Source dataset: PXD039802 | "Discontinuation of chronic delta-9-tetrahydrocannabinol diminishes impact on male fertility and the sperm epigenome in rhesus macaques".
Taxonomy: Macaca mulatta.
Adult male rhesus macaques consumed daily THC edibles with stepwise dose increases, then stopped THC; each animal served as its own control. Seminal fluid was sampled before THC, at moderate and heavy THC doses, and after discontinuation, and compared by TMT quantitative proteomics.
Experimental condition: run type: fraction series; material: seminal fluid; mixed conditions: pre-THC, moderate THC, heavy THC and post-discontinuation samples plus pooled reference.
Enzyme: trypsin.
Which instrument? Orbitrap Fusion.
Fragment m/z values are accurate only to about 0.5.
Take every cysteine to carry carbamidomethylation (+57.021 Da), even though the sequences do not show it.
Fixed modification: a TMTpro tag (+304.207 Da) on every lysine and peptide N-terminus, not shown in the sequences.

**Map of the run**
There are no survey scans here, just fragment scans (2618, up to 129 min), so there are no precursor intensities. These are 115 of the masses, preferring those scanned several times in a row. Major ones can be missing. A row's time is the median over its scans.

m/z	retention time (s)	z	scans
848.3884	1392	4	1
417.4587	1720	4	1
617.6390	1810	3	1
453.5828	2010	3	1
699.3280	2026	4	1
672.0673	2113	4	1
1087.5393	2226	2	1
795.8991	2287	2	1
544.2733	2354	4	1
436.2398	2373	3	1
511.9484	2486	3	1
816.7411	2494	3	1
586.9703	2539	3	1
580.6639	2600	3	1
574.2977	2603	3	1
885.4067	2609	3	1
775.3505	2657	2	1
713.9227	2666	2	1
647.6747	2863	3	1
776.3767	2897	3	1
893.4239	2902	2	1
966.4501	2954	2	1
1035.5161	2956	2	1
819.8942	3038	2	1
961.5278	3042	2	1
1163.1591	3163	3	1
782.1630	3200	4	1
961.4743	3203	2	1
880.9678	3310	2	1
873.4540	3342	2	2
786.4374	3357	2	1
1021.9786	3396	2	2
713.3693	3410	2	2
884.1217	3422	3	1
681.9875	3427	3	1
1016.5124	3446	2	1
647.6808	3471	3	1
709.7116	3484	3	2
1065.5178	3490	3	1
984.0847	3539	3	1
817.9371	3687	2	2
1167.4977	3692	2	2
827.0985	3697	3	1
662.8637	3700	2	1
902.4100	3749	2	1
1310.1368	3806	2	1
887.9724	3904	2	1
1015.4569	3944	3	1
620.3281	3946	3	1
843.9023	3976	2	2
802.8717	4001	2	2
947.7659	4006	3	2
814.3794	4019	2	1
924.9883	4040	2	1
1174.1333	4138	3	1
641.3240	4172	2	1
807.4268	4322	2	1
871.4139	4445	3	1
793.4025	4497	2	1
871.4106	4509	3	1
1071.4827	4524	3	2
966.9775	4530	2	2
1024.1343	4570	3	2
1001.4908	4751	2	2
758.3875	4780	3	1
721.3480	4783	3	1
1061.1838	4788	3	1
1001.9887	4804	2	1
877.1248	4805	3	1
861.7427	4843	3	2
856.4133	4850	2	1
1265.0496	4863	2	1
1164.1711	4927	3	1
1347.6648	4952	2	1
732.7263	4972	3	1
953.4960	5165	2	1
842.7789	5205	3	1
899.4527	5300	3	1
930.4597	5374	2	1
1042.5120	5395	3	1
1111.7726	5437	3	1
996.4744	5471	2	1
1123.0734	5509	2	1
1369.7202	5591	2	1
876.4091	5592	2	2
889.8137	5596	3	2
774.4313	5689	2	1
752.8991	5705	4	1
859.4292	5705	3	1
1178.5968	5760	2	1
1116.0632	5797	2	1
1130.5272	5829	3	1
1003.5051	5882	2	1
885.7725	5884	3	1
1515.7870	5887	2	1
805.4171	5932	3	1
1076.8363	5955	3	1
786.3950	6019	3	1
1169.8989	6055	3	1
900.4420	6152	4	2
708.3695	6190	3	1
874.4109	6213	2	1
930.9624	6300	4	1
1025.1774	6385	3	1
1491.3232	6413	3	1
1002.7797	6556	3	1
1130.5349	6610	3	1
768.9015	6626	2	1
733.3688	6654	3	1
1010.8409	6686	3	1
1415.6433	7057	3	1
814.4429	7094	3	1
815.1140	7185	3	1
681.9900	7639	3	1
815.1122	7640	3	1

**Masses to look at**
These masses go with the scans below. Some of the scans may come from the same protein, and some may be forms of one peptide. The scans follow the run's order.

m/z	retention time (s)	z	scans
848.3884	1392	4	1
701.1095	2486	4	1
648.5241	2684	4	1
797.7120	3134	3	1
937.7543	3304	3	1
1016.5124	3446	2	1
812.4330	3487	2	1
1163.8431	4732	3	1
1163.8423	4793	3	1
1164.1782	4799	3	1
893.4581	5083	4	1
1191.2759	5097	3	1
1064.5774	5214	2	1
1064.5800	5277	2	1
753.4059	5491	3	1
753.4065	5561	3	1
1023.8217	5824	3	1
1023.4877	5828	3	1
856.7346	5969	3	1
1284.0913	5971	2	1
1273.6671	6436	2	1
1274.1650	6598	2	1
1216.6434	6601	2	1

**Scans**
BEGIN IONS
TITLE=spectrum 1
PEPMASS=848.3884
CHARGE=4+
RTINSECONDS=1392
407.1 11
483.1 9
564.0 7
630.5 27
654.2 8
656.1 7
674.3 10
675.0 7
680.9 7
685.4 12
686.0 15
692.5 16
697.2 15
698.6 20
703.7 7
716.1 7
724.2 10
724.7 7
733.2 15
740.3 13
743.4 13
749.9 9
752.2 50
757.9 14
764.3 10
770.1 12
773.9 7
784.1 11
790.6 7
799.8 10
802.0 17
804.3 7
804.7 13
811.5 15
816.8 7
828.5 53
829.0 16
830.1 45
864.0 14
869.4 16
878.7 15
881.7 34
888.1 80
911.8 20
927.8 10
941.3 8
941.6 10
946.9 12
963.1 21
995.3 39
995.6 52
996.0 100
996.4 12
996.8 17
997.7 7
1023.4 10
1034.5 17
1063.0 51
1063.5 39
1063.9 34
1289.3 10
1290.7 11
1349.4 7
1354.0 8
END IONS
Interpretation: GNPEPPVSGEMDDNSLSPEACYECK
Confidence: more likely than not
Close rivals: PDSCATTDCSPCLRMVSNRTFSACHR (less likely)
Another sequence also explains some of the peaks.
From: Fibrillin-1 (FBN1, F6YVP3), if the peptide is right
Fragment matches, assuming the first:
680.9,y8++
685.4,b4-NH3+
740.3,y3+
757.9,b12++
881.7,y12++
995.6,b7+
1063.5,y5+

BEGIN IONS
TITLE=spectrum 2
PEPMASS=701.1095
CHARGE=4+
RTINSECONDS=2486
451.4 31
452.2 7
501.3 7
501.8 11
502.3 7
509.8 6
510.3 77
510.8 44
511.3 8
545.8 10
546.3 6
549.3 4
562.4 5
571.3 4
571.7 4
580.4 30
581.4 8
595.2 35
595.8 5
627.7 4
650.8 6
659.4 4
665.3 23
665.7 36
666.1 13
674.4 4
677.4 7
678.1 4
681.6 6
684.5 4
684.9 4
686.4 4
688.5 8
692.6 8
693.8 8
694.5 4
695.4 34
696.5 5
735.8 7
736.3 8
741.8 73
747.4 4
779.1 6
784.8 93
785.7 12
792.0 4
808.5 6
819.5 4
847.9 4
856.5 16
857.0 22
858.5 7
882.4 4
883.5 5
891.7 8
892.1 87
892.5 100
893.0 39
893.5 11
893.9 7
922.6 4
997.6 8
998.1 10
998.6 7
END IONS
Interpretation: VTHETSAHEGQTEAPNIDEK
Confidence: almost certain
Close rivals: none close
From: Ubiquitin carboxyl-terminal hydrolase (UCHL3, F7ETM9)
Fragment matches:
451.4,y1+
452.2,y1+ M+1
510.3,y6++
545.8,y7++
562.4,y2-H2O+
580.4,y2+
581.4,y2+ M+1
595.2,b14+++
665.7,b16+++
695.4,y3+
696.5,y3+ M+1
741.8,b11++ or b18+++
784.8,b19+++
808.5,y4+
856.5,b13++
892.1,b14++
922.6,y5+

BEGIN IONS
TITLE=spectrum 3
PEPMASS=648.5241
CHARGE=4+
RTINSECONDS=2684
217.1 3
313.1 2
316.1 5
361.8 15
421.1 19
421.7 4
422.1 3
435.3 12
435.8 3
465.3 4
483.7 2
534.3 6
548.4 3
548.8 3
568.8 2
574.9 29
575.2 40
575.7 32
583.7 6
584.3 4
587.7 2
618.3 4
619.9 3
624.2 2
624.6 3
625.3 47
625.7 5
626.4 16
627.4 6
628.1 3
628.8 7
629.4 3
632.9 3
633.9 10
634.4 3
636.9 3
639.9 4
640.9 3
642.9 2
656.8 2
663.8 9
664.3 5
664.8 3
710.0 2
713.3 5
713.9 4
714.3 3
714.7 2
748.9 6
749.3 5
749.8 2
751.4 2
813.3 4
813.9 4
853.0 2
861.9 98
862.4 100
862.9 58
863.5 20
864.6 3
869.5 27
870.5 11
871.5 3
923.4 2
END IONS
Interpretation: CCPFPEAVACGDGHHCCPR
Confidence: almost certain
Close rivals: none close
From: Progranulin (GRN, F7HAN1)
Fragment matches:
361.8,b3++
435.3,b4++
465.3,b1+
575.2,y15+++ or y4-NH3+
625.3,b2+
663.8,y11++
713.3,y12++
813.3,y14++
861.9,y15++
869.5,b4+
870.5,b4+ M+1
923.4,y7+

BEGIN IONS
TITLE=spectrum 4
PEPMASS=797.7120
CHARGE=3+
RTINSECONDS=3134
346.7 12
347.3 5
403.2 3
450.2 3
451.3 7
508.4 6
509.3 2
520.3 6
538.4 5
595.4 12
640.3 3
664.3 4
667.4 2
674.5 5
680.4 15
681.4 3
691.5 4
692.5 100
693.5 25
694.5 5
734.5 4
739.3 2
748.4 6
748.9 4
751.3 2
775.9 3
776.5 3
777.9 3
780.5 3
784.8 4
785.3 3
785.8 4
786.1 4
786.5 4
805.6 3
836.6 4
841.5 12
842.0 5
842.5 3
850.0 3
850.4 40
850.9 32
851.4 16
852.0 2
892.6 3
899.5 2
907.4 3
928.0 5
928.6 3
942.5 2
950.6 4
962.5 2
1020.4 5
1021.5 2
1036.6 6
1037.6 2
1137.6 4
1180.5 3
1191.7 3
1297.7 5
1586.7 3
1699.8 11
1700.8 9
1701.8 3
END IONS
Interpretation: SQCPDGSTCCELPSGK
Confidence: almost certain
Close rivals: none close
From: Progranulin (GRN, F7HAN1)
Fragment matches:
346.7,y4++
451.3,y1+
508.4,y2+
509.3,y2+ M+1
520.3,b2+
595.4,y3+
640.3,b9-H2O++
674.5,y4-H2O+
680.4,b3+
681.4,b3+ M+1
692.5,y4+
693.5,y4+ M+1
784.8,b11-H2O++
805.6,y5+
841.5,b12-H2O++
850.4,b12++
892.6,b5+
942.5,b14++
1036.6,b7+
1037.6,b7+ M+1
1137.6,b8+
1297.7,b9+
1586.7,b11+
1699.8,b12+
1700.8,b12+ M+1

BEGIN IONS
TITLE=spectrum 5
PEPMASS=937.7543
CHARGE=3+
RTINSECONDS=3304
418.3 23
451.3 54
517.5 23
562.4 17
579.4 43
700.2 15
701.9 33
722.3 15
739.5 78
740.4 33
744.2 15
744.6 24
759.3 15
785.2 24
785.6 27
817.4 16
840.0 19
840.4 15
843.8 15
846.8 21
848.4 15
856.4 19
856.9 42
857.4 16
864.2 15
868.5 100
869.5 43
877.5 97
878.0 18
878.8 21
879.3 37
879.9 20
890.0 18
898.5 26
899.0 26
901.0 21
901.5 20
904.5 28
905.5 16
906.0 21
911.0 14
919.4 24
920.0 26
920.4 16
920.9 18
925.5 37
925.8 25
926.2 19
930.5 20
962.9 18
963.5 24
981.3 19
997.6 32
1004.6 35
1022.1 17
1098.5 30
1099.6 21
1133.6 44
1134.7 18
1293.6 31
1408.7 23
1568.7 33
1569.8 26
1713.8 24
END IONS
Interpretation: IVEDNEECDCGSTEECQK as its M+1 isotope
Confidence: almost certain
Close rivals: none close
From: ADAM metallopeptidase domain 30 (ADAM30, A0A5F7ZRA6)
Fragment matches:
418.3,b1+
451.3,y1+
517.5,b2+
562.4,y2-NH3+
579.4,y2+
701.9,y9++
739.5,y3+
740.4,y3+ M+1
759.3,y10++
785.2,b10++
856.9,b12++
868.5,y4+
869.5,y4+ M+1
898.5,b13-H2O++
962.9,b14-H2O++
997.6,y5+
1004.6,b6+
1098.5,y6+
1099.6,y6+ M+1
1133.6,b7+
1134.7,b7+ M+1
1293.6,b8+
1408.7,b9+
1568.7,b10+
1569.8,b10+ M+1

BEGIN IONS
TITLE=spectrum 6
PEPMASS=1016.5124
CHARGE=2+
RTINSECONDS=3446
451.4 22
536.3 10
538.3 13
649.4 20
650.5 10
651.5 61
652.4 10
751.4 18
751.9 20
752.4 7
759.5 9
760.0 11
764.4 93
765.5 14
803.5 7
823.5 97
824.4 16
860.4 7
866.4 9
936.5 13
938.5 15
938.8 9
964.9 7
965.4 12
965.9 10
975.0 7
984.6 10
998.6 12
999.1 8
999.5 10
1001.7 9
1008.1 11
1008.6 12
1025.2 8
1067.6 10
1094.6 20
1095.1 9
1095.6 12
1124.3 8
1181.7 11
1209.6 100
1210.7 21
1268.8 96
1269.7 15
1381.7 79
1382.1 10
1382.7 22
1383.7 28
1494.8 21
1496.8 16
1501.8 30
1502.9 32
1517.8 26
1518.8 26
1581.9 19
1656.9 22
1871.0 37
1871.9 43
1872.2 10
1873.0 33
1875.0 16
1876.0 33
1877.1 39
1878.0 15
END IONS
Interpretation: ACIDSNEDGDLSK
Confidence: almost certain
Close rivals: none close
From: Tripeptidyl-peptidase 2 (TPP2, F7HFA8)
Fragment matches:
451.4,y1+
536.3,b2+
538.3,y2+
649.4,b3+
650.5,b3+ M+1
651.5,y3+
652.4,y3+ M+1
764.4,b4+
765.5,b4+ M+1
823.5,y5+
824.4,y5+ M+1
938.5,y6+
965.4,b6+
1067.6,y7+
1094.6,b7+
1181.7,y8+
1209.6,b8+
1210.7,b8+ M+1
1268.8,y9+
1269.7,y9+ M+1
1381.7,b10+
1383.7,y10+
1494.8,b11+
1496.8,y11+
1581.9,b12+
1656.9,y12+

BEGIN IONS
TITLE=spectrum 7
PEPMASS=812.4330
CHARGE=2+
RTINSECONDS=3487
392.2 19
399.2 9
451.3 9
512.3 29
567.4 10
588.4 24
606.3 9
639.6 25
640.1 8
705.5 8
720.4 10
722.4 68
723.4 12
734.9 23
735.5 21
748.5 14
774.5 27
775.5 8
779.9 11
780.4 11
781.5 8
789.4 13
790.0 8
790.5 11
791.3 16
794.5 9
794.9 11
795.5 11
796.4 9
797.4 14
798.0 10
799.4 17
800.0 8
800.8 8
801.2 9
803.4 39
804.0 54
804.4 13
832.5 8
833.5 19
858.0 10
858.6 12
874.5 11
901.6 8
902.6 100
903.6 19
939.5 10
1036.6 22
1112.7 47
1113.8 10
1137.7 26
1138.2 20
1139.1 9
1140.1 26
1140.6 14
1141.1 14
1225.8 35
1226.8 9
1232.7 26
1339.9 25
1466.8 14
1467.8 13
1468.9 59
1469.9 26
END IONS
Interpretation: SPVGEQPILNEH
Confidence: almost certain
Close rivals: none close
From: Peptidase S1 domain-containing protein (EGK_12957, G7NQN4)
Fragment matches:
392.2,b1+
399.2,y3+
512.3,y4+
588.4,b3+
722.4,y6+
723.4,y6+ M+1
774.5,b5+
775.5,b5+ M+1
803.4,precursor-H2O++
832.5,y7-H2O+
833.5,y7-NH3+
902.6,b6+
903.6,b6+ M+1
1036.6,y9+
1112.7,b8+
1113.8,b8+ M+1
1225.8,b9+
1226.8,b9+ M+1
1232.7,y11+
1339.9,b10+
1468.9,b11+
1469.9,b11+ M+1

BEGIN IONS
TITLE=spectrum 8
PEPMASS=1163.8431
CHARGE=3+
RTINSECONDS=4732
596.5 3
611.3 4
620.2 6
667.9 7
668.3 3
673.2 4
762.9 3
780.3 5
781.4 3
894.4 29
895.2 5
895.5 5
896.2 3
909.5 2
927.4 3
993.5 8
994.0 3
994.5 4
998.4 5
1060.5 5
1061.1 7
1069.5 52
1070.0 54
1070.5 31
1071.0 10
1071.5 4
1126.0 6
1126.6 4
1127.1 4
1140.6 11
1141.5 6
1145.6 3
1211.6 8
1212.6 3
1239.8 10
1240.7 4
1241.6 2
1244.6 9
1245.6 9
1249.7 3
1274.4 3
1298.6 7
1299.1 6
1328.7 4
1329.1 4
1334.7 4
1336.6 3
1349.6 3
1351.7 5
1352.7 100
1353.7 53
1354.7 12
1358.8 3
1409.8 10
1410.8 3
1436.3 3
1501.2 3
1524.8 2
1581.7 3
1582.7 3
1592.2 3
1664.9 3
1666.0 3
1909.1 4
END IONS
Interpretation: WSNTGCQTLPSQDEGPSEAFVNCDENSR
Confidence: highly likely
Close rivals: none close
From: Polymeric immunoglobulin receptor (PIGR, F6WY82)
Fragment matches:
620.2,y5+
762.9,y13++
780.3,y6+
781.4,y6+ M+1
894.4,y7+
1060.5,y19-H2O++
1069.5,y19++
1126.0,y20++
1140.6,y9+
1141.5,y9+ M+1
1211.6,y10+
1212.6,y10+ M+1
1239.8,b8+
1298.6,b21++
1334.7,b9-H2O+
1352.7,b9+
1353.7,b9+ M+1
1524.8,y13+
1581.7,y14+
1582.7,y14+ M+1
1664.9,b12+
1666.0,b12+ M+1
1909.1,b14+

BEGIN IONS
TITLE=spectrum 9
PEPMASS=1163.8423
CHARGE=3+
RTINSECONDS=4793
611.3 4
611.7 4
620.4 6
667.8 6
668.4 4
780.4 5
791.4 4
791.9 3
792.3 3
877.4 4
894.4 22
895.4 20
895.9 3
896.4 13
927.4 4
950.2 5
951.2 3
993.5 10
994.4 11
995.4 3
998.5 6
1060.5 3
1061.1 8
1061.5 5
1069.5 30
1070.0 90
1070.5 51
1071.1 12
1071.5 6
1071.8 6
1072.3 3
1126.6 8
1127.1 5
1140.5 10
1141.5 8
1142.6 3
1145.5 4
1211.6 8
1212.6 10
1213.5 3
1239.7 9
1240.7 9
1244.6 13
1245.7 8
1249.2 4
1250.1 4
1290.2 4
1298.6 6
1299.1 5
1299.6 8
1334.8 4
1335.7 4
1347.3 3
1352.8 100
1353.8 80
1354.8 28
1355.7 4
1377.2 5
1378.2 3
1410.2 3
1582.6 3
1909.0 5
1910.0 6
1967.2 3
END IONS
Same precursor as scan 8. Shared peaks include scan 8's b14+, b21++, y5+, y6+, y7+, y9+, y10+ and y19++.
Interpretation: WSNTGCQTLPSQDEGPSEAFVNCDENSR
Confidence: highly likely
Close rivals: none close
From: Polymeric immunoglobulin receptor (PIGR, F6WY82)
Fragment matches:
620.4,y5+
780.4,y6+
791.4,y14++
877.4,y7-NH3+
894.4,y7+
993.5,y8+
1060.5,y19-H2O++
1069.5,y19++
1140.5,y9+
1141.5,y9+ M+1
1211.6,y10+
1239.7,b8+
1240.7,y22++
1249.2,b20++
1298.6,b21++
1334.8,b9-H2O+
1335.7,b9-NH3+
1352.8,b9+
1353.8,b9+ M+1
1909.0,b14+
1910.0,b14+ M+1

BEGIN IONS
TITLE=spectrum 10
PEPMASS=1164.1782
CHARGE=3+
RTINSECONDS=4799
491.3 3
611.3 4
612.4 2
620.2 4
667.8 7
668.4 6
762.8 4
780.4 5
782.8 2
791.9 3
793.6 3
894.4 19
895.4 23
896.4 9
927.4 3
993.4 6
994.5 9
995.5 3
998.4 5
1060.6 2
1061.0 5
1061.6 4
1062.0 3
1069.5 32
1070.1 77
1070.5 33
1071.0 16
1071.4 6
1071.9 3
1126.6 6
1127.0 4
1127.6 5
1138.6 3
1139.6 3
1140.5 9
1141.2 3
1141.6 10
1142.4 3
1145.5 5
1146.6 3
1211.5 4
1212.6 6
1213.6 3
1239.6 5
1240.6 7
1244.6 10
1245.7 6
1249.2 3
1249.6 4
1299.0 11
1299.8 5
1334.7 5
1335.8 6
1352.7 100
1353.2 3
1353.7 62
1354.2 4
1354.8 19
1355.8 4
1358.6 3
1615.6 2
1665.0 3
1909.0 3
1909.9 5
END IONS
Interpretation: WSNTGCQTLPSQDEGPSEAFVNCDENSR as its M+1 isotope
Confidence: about even
Close rivals: WSNTGCQTLPSQDEGPSEAFVN[Deamidated]CDENSR (less likely); WSNTGCQTLPSQ[Deamidated]DEGPSEAFVNCDENSR (less likely)
From: Polymeric immunoglobulin receptor (PIGR, F6WY82), if the peptide is right
Fragment matches, assuming the first:
491.3,b1+
620.2,y5+
762.8,y13++
780.4,y6+
793.6,b4+
894.4,y7+
1069.5,y19++
1138.6,b7+
1140.5,y9+
1211.5,y10+
1239.6,b8+
1249.2,b20++
1299.0,b21++
1334.7,b9-H2O+
1352.7,b9+
1665.0,b12+
1909.0,b14+
1909.9,b14+ M+1

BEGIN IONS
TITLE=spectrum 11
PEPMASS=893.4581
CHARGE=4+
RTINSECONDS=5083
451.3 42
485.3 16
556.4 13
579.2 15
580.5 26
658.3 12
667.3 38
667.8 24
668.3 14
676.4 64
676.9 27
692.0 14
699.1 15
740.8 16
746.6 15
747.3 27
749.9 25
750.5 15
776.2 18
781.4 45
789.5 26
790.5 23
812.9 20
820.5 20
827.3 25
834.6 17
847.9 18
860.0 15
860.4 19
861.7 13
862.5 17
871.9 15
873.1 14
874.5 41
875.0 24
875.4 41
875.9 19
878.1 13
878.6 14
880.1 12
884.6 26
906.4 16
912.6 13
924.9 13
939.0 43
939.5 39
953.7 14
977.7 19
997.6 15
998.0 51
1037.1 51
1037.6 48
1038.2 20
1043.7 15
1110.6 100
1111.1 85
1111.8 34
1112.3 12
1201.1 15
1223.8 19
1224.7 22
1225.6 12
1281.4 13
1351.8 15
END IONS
Interpretation: DPVQVAAPSDHGVGIEPVFPENTENSEK
Confidence: highly likely
Close rivals: none close
From: Tripeptidyl-peptidase 2 (TPP2, F7HFA8)
Fragment matches:
451.3,y1+
580.5,y2+
667.3,y3+
676.4,y9++
749.9,y10++
781.4,y4+
789.5,b13++
847.9,y12++
874.5,b15++
912.6,y13++
939.0,b16++
997.6,y15++
1037.1,b18++
1110.6,b19++
1223.8,b21++
1351.8,y9+

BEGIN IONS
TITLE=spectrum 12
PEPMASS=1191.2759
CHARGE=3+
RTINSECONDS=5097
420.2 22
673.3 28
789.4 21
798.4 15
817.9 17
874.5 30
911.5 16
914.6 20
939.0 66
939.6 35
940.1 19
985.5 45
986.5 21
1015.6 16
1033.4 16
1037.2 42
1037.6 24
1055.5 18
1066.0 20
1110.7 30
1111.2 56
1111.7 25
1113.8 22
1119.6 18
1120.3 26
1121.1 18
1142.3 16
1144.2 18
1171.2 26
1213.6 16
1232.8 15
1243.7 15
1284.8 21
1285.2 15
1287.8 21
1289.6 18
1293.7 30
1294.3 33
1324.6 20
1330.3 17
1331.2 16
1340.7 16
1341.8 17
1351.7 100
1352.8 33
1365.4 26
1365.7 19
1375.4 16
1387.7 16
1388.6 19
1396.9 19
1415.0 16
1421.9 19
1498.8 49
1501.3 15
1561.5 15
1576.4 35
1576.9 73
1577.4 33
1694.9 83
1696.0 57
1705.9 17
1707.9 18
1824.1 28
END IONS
Interpretation: DPVQVAAPSDHGVGIEPVFPENTENSEK as its M+1 isotope
Confidence: more likely than not
Close rivals: DPVQVAAPSDHGVGIEPVFPENTEN[Deamidated]SEK (less likely)
From: Tripeptidyl-peptidase 2 (TPP2, F7HFA8)
Fragment matches, assuming the first:
420.2,b1+
789.4,b13++
817.9,b14++
874.5,b15++
914.6,b6+
939.0,b16++
985.5,b7+
986.5,b7+ M+1
1037.2,b18++
1110.7,b19++
1144.2,y18++
1284.8,b10+
1293.7,y21++
1351.7,y9+
1352.8,y9+ M+1
1421.9,b11+
1498.8,y10+
1576.4,y27++
1694.9,y12+
1696.0,y12+ M+1
1824.1,y13+

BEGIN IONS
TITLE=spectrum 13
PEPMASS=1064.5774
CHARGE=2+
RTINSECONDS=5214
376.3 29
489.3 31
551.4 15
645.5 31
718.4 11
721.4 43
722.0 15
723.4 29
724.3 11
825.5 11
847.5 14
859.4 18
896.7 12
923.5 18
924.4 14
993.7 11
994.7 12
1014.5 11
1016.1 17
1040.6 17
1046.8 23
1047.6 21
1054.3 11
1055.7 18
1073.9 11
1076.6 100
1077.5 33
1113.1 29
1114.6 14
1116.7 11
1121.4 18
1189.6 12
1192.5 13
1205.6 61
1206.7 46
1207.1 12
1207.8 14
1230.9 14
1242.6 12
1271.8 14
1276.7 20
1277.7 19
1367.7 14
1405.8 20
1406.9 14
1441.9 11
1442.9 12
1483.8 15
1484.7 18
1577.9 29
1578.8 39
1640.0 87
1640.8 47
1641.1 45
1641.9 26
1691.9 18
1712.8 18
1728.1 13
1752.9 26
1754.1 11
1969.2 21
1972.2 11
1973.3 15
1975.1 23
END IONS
Interpretation: ALPAVQQENLDEDLIR
Confidence: highly likely
Close rivals: none close
From: Ubiquitin-like modifier-activating enzyme 1 (UBA1, A0A5F8A1T9)
Fragment matches:
376.3,b1+
489.3,b2+
645.5,y5+
994.7,b7-H2O+
1055.7,precursor-H2O++
1116.7,y9+
1483.8,b11+
1640.0,y14+
1640.8,y14+ M+1
1752.9,y15+
1754.1,y15+ M+1

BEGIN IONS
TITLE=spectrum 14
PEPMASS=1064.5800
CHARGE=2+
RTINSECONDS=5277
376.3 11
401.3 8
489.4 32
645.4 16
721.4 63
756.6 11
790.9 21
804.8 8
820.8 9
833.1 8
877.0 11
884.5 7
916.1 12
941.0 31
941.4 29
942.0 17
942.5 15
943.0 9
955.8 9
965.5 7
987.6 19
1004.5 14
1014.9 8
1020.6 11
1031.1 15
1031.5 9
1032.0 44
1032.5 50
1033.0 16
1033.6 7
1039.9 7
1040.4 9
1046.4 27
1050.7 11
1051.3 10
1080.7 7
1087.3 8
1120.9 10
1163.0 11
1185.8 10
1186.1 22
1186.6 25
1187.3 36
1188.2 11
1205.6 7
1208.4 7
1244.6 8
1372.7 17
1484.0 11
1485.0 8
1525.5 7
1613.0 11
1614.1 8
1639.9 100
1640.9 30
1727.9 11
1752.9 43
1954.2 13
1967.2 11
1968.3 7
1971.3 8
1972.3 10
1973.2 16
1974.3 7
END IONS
The same precursor as scan 13. The peaks in common include scan 13's b1+, b2+, b11+, y5+, y14+ and y15+.
Interpretation: ALPAVQQENLDEDLIR
Confidence: almost certain
Close rivals: none close
From: Ubiquitin-like modifier-activating enzyme 1 (UBA1, A0A5F8A1T9)
Fragment matches:
376.3,b1+
401.3,y3+
489.4,b2+
645.4,y5+
756.6,b5+
820.8,y14++
877.0,y15++
884.5,b6+
987.6,y8+
1244.6,y10+
1372.7,y11+
1484.0,b11+
1485.0,b11+ M+1
1613.0,b12+
1614.1,b12+ M+1
1639.9,y14+
1640.9,y14+ M+1
1727.9,b13+
1752.9,y15+
1954.2,b15+

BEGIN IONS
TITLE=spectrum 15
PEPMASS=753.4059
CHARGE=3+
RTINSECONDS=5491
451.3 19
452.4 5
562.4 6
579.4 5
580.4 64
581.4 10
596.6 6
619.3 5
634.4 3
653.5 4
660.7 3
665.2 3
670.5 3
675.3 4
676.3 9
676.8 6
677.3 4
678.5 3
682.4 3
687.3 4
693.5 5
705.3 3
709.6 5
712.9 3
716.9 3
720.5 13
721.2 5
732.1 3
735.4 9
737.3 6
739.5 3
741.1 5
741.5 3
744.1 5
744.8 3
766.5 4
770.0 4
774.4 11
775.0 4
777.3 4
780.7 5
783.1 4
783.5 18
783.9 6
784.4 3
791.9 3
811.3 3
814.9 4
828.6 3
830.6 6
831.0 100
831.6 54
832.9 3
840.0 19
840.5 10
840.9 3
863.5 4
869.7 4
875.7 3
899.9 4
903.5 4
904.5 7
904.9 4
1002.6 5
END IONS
Interpretation: EGGEIIVTDMDTIEK
Confidence: almost certain
Close rivals: none close
From: Ubiquitin-like modifier-activating enzyme 1 (UBA1, A0A5F8A1T9)
Fragment matches:
451.3,y1+
452.4,y1+ M+1
580.4,y2+
581.4,y2+ M+1
676.3,y3-NH3+
693.5,y3+
735.4,y10++
774.4,b12-H2O++
783.5,b12++
831.0,b13-H2O++
840.0,b13++
903.5,b6+
1002.6,b7+

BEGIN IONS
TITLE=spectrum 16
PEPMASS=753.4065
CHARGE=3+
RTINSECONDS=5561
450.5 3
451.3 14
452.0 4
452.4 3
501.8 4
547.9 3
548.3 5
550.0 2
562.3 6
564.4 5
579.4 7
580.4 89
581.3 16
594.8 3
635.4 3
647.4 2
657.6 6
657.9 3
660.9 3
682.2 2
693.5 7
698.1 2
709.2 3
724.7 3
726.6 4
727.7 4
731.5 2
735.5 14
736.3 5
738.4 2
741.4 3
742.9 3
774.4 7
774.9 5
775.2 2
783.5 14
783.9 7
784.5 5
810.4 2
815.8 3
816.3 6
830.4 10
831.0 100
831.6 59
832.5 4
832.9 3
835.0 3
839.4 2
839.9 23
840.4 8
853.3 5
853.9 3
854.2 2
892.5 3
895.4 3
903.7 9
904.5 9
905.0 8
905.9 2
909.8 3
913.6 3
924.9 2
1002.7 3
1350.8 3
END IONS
The same precursor as scan 15. Recurring here: that scan's b6+, b7+, b12++, b13++, y1+, y2+ and y3+.
Interpretation: EGGEIIVTDMDTIEK
Confidence: almost certain
Close rivals: none close
From: Ubiquitin-like modifier-activating enzyme 1 (UBA1, A0A5F8A1T9)
Fragment matches:
451.3,y1+
548.3,b3+
580.4,y2+
581.3,y2+ M+1
693.5,y3+
783.5,b12++
831.0,b13-H2O++
839.9,b13++
892.5,y5-NH3+
903.7,b6+
1002.7,b7+

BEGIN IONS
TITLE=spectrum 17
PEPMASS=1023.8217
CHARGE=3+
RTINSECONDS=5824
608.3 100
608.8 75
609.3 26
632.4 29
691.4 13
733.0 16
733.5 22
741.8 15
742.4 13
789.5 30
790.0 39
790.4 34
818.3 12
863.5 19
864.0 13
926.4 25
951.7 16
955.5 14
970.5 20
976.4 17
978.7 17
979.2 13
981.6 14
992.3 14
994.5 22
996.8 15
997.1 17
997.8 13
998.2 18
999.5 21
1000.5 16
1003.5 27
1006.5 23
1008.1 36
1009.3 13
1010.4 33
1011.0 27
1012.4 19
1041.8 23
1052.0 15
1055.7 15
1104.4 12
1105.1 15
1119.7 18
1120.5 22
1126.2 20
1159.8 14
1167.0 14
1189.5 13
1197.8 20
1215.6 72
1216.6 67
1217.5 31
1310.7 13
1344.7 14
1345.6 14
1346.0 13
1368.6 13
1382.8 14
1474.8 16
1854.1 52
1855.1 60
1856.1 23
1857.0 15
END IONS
Interpretation: AGQGSLYSLEATLEEPPCN[Deamidated]DPTVCR
Confidence: about even
Close rivals: AGQGSLYSLEATLEEPPCNDPTVCR as its M+1 isotope (less likely)
From: Cathepsin F (CTSF, A0A5F7ZFY1), if the peptide is right
Fragment matches, assuming the first:
608.8,y10++
632.4,y5+
733.0,b12-H2O++
741.8,b12++
789.5,b13-H2O++
976.4,b16++
981.6,b7+
1119.7,y9+
1310.7,b10+
1368.6,b23++
1474.8,y12+
1854.1,b15+
1855.1,b15+ M+1

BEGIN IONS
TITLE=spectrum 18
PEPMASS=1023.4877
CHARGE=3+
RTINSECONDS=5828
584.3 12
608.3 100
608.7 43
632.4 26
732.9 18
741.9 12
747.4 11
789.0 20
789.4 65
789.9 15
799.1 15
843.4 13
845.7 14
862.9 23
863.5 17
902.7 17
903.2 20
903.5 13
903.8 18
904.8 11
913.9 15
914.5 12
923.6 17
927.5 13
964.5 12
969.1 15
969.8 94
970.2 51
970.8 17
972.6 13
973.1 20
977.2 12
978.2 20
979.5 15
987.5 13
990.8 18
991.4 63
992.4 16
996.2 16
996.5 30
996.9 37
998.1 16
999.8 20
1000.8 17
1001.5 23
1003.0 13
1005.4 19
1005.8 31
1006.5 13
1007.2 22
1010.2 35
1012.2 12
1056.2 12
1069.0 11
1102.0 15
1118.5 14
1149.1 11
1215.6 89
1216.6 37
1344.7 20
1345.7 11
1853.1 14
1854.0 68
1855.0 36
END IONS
Interpretation: AGQGSLYSLEATLEEPPCNDPTVCR
Confidence: highly likely
Close rivals: none close
From: Cathepsin F (CTSF, A0A5F7ZFY1)
Fragment matches:
608.3,y10++
632.4,y5+
732.9,b12-H2O++
741.9,b12++
747.4,y6+
789.4,b13-H2O++
843.4,y7-H2O+
862.9,b14++
927.5,b15++
964.5,b7-NH3+
1118.5,y9+
1215.6,y10+
1216.6,y10+ M+1
1344.7,y11+
1345.7,y11+ M+1
1854.0,b15+
1855.0,b15+ M+1

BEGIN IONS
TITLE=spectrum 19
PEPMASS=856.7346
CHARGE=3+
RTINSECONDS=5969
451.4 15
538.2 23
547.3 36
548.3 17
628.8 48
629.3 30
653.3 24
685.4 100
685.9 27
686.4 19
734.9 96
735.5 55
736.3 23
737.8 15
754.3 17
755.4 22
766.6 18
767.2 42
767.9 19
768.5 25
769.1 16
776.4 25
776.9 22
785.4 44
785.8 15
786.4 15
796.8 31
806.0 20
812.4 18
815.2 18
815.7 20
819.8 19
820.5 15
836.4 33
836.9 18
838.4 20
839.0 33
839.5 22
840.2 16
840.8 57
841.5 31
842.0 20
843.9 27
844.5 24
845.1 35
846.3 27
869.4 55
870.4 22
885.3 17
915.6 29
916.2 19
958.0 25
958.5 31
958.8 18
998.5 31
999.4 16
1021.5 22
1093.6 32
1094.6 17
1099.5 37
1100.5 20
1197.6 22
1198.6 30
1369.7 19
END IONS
Interpretation: NNSDQMVYIVTEDTDDFTR as its M+1 isotope
Confidence: almost certain
Close rivals: none close
From: Phospholipid scramblase (EGK_12026, G7MJK5)
Fragment matches:
538.2,y4+
653.3,y5+
685.4,b9++
734.9,b10++
737.8,y12++
754.3,y6+
776.4,b11-H2O++
785.4,b11++
869.4,y7+
870.4,y7+ M+1
958.0,b14++
998.5,y8+
999.4,y8+ M+1
1093.6,b7+
1094.6,b7+ M+1
1099.5,y9+
1100.5,y9+ M+1
1198.6,y10+
1369.7,b9+

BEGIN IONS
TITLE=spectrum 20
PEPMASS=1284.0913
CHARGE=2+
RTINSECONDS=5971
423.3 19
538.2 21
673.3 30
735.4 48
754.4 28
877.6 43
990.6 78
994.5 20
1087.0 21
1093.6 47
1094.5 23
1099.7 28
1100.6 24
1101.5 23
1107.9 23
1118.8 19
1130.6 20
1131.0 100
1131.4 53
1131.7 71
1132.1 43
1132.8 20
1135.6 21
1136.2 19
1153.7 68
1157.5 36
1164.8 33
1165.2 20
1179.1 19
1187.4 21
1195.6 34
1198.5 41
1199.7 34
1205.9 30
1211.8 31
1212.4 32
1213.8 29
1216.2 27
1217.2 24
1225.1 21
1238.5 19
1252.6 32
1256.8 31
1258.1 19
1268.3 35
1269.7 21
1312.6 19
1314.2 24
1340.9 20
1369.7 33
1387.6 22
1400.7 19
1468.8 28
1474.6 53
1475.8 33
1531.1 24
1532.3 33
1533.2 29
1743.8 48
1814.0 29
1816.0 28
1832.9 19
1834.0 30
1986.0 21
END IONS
Interpretation: NNSDQMVYIVTEDTDDFTR
Confidence: almost certain
Close rivals: none close
From: Phospholipid scramblase (EGK_12026, G7MJK5)
Fragment matches:
423.3,y3+
538.2,y4+
735.4,b4+
754.4,y6+
994.5,b6+
1093.6,b7+
1094.5,b7+ M+1
1198.5,y10+
1199.7,y10+ M+1
1238.5,b8-H2O+
1369.7,b9+
1468.8,b10+
1474.6,y12+
1475.8,y12+ M+1
1814.0,b13+
1832.9,y15+

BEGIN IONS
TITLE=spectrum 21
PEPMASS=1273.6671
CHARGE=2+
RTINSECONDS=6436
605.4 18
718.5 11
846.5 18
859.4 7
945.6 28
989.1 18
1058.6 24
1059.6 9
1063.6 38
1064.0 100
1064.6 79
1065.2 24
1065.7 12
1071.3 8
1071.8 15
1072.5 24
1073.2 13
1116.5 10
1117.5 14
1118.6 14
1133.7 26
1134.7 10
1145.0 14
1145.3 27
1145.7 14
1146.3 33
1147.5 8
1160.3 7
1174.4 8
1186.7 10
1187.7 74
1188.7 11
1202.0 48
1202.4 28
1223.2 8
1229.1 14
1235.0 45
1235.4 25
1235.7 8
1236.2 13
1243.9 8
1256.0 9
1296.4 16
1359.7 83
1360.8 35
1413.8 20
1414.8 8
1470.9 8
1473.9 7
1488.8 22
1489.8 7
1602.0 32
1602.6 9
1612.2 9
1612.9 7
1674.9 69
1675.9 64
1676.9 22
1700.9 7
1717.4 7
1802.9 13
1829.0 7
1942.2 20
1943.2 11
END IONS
Interpretation: NADLQVLEPEPELVYEDLR
Confidence: highly likely
Close rivals: none close
From: Polymeric immunoglobulin receptor (PIGR, F6WY82)
Fragment matches:
605.4,b3+
718.5,b4+
846.5,b5+
945.6,b6+
1058.6,b7+
1059.6,b7+ M+1
1064.6,y18++
1133.7,y9+
1134.7,y9+ M+1
1187.7,b8+
1188.7,b8+ M+1
1359.7,y11+
1360.8,y11+ M+1
1413.8,b10+
1414.8,b10+ M+1
1470.9,y12-H2O+
1488.8,y12+
1489.8,y12+ M+1
1602.0,y13+
1700.9,y14+
1829.0,y15+
1942.2,y16+
1943.2,y16+ M+1

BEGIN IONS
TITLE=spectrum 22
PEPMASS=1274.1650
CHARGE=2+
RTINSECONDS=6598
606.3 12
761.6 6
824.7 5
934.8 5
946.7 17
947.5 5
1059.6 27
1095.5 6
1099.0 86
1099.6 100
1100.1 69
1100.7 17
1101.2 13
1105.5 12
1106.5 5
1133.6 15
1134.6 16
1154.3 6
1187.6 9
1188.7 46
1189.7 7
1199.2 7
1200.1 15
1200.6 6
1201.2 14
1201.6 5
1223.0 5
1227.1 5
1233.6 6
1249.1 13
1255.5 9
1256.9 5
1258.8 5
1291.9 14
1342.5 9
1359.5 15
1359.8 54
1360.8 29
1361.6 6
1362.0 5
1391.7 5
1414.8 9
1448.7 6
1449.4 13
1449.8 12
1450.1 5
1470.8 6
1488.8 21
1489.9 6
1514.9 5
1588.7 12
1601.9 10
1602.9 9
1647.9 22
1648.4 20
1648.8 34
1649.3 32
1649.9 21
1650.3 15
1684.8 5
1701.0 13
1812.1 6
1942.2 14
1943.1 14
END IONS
Against scan 21, this peptide measures about 1.00 Da heavier. Recurring here: scan 21's y9+, y11+, y12+, y13+, y14+ and y16+.
Interpretation: N[Deamidated]ADLQVLEPEPELVYEDLR
Confidence: more likely than not
Close rivals: none close
From: Polymeric immunoglobulin receptor (PIGR, F6WY82), if the peptide is right
Fragment matches:
606.3,b3+
946.7,b6+
947.5,b6+ M+1
1059.6,b7+
1133.6,y9+
1188.7,b8+
1189.7,b8+ M+1
1359.8,y11+
1360.8,y11+ M+1
1414.8,b10+
1470.8,y12-H2O+
1488.8,y12+
1489.9,y12+ M+1
1601.9,y13+
1602.9,y13+ M+1
1701.0,y14+
1812.1,y15-NH3+
1942.2,y16+
1943.1,y16+ M+1

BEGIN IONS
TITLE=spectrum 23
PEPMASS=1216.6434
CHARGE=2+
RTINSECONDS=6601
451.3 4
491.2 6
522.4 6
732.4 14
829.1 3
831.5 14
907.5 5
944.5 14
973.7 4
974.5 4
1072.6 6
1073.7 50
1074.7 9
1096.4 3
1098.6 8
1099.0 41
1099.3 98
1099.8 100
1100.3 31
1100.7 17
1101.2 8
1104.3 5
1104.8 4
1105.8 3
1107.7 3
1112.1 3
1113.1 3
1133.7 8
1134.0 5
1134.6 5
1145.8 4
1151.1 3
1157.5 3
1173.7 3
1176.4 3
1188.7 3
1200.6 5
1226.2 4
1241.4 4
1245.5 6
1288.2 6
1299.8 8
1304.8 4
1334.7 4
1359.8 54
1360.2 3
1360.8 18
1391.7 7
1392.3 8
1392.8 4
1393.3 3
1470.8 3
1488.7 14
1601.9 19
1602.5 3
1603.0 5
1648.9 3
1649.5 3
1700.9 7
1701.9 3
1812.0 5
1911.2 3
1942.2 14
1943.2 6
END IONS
Against scan 21, the neutral mass is about 114.05 Da lighter. Recurring here: that scan's y9+, y11+, y12+, y13+, y14+ and y16+. Moved by the same mass: that scan's b3+ to 491.2 (b2+ here), b5+ to 732.4 (b4+ here), b6+ to 831.5 (b5+ here), b7+ to 944.5 (b6+ here), b8+ to 1073.7 (b7+ here).
Interpretation: ADLQVLEPEPELVYEDLR
Confidence: highly likely
Close rivals: none close
From: Polymeric immunoglobulin receptor (PIGR, F6WY82)
Fragment matches:
491.2,b2+
732.4,b4+
831.5,b5+
907.5,y7+
944.5,b6+
1073.7,b7+
1074.7,b7+ M+1
1133.7,y9+
1299.8,b9+
1359.8,y11+
1470.8,y12-H2O+
1488.7,y12+
1601.9,y13+
1700.9,y14+
1701.9,y14+ M+1
1812.0,y15-NH3+
1942.2,y16+
1943.2,y16+ M+1

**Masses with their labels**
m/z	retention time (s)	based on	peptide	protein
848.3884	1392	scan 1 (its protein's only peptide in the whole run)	GNPEPPVSGEMDDNSLSPEACYECK (uncertain)	FBN1, if the peptide is right (rests on one peptide)
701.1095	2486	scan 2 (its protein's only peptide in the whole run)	VTHETSAHEGQTEAPNIDEK	UCHL3 (rests on one peptide)
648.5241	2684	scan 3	CCPFPEAVACGDGHHCCPR	GRN
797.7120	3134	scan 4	SQCPDGSTCCELPSGK	GRN
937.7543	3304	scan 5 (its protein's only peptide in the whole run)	IVEDNEECDCGSTEECQK as its M+1 isotope	ADAM30 (rests on one peptide)
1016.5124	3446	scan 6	ACIDSNEDGDLSK	TPP2
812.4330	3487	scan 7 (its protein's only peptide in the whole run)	SPVGEQPILNEH	Peptidase S1 domain-containing protein (G7NQN4) (rests on one peptide)
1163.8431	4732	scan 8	WSNTGCQTLPSQDEGPSEAFVNCDENSR	PIGR
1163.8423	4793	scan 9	WSNTGCQTLPSQDEGPSEAFVNCDENSR	PIGR
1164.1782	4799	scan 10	WSNTGCQTLPSQDEGPSEAFVNCDENSR as its M+1 isotope (uncertain)	PIGR, if the peptide is right
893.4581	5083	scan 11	DPVQVAAPSDHGVGIEPVFPENTENSEK	TPP2
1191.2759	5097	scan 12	DPVQVAAPSDHGVGIEPVFPENTENSEK as its M+1 isotope (modification uncertain)	TPP2
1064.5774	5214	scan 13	ALPAVQQENLDEDLIR	UBA1
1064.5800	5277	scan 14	ALPAVQQENLDEDLIR	UBA1
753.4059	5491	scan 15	EGGEIIVTDMDTIEK	UBA1
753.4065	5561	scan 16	EGGEIIVTDMDTIEK	UBA1
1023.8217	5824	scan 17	AGQGSLYSLEATLEEPPCN[Deamidated]DPTVCR (uncertain)	CTSF, if the peptide is right
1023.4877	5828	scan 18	AGQGSLYSLEATLEEPPCNDPTVCR	CTSF
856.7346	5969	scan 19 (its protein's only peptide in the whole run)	NNSDQMVYIVTEDTDDFTR as its M+1 isotope	Phospholipid scramblase (G7MJK5) (rests on one peptide)
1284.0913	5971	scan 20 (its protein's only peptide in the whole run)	NNSDQMVYIVTEDTDDFTR	Phospholipid scramblase (G7MJK5) (rests on one peptide)
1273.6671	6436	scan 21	NADLQVLEPEPELVYEDLR	PIGR
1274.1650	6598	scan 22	N[Deamidated]ADLQVLEPEPELVYEDLR (uncertain)	PIGR, if the peptide is right
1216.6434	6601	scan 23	ADLQVLEPEPELVYEDLR	PIGR

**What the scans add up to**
- Scans 3 and 4: 2 peptides of Progranulin (GRN, F7HAN1). These scans cover residues 83-101 and 213-228 of its 593 residues.
- Scans 6, 11 and 12: 2 peptides of Tripeptidyl-peptidase 2 (TPP2, F7HFA8). These scans cover residues 208-220 and 537-564 of its 1304 residues.
- Scans 8, 9, 21 and 23: 3 peptides of Polymeric immunoglobulin receptor (PIGR, F6WY82). These scans cover residues 232-250 and 498-525 of its 764 residues. Scans 10 and 22 may belong here too.
- Scans 13, 14, 15 and 16: 2 peptides of Ubiquitin-like modifier-activating enzyme 1 (UBA1, A0A5F8A1T9). These scans cover residues 375-390 and 502-516 of its 1064 residues.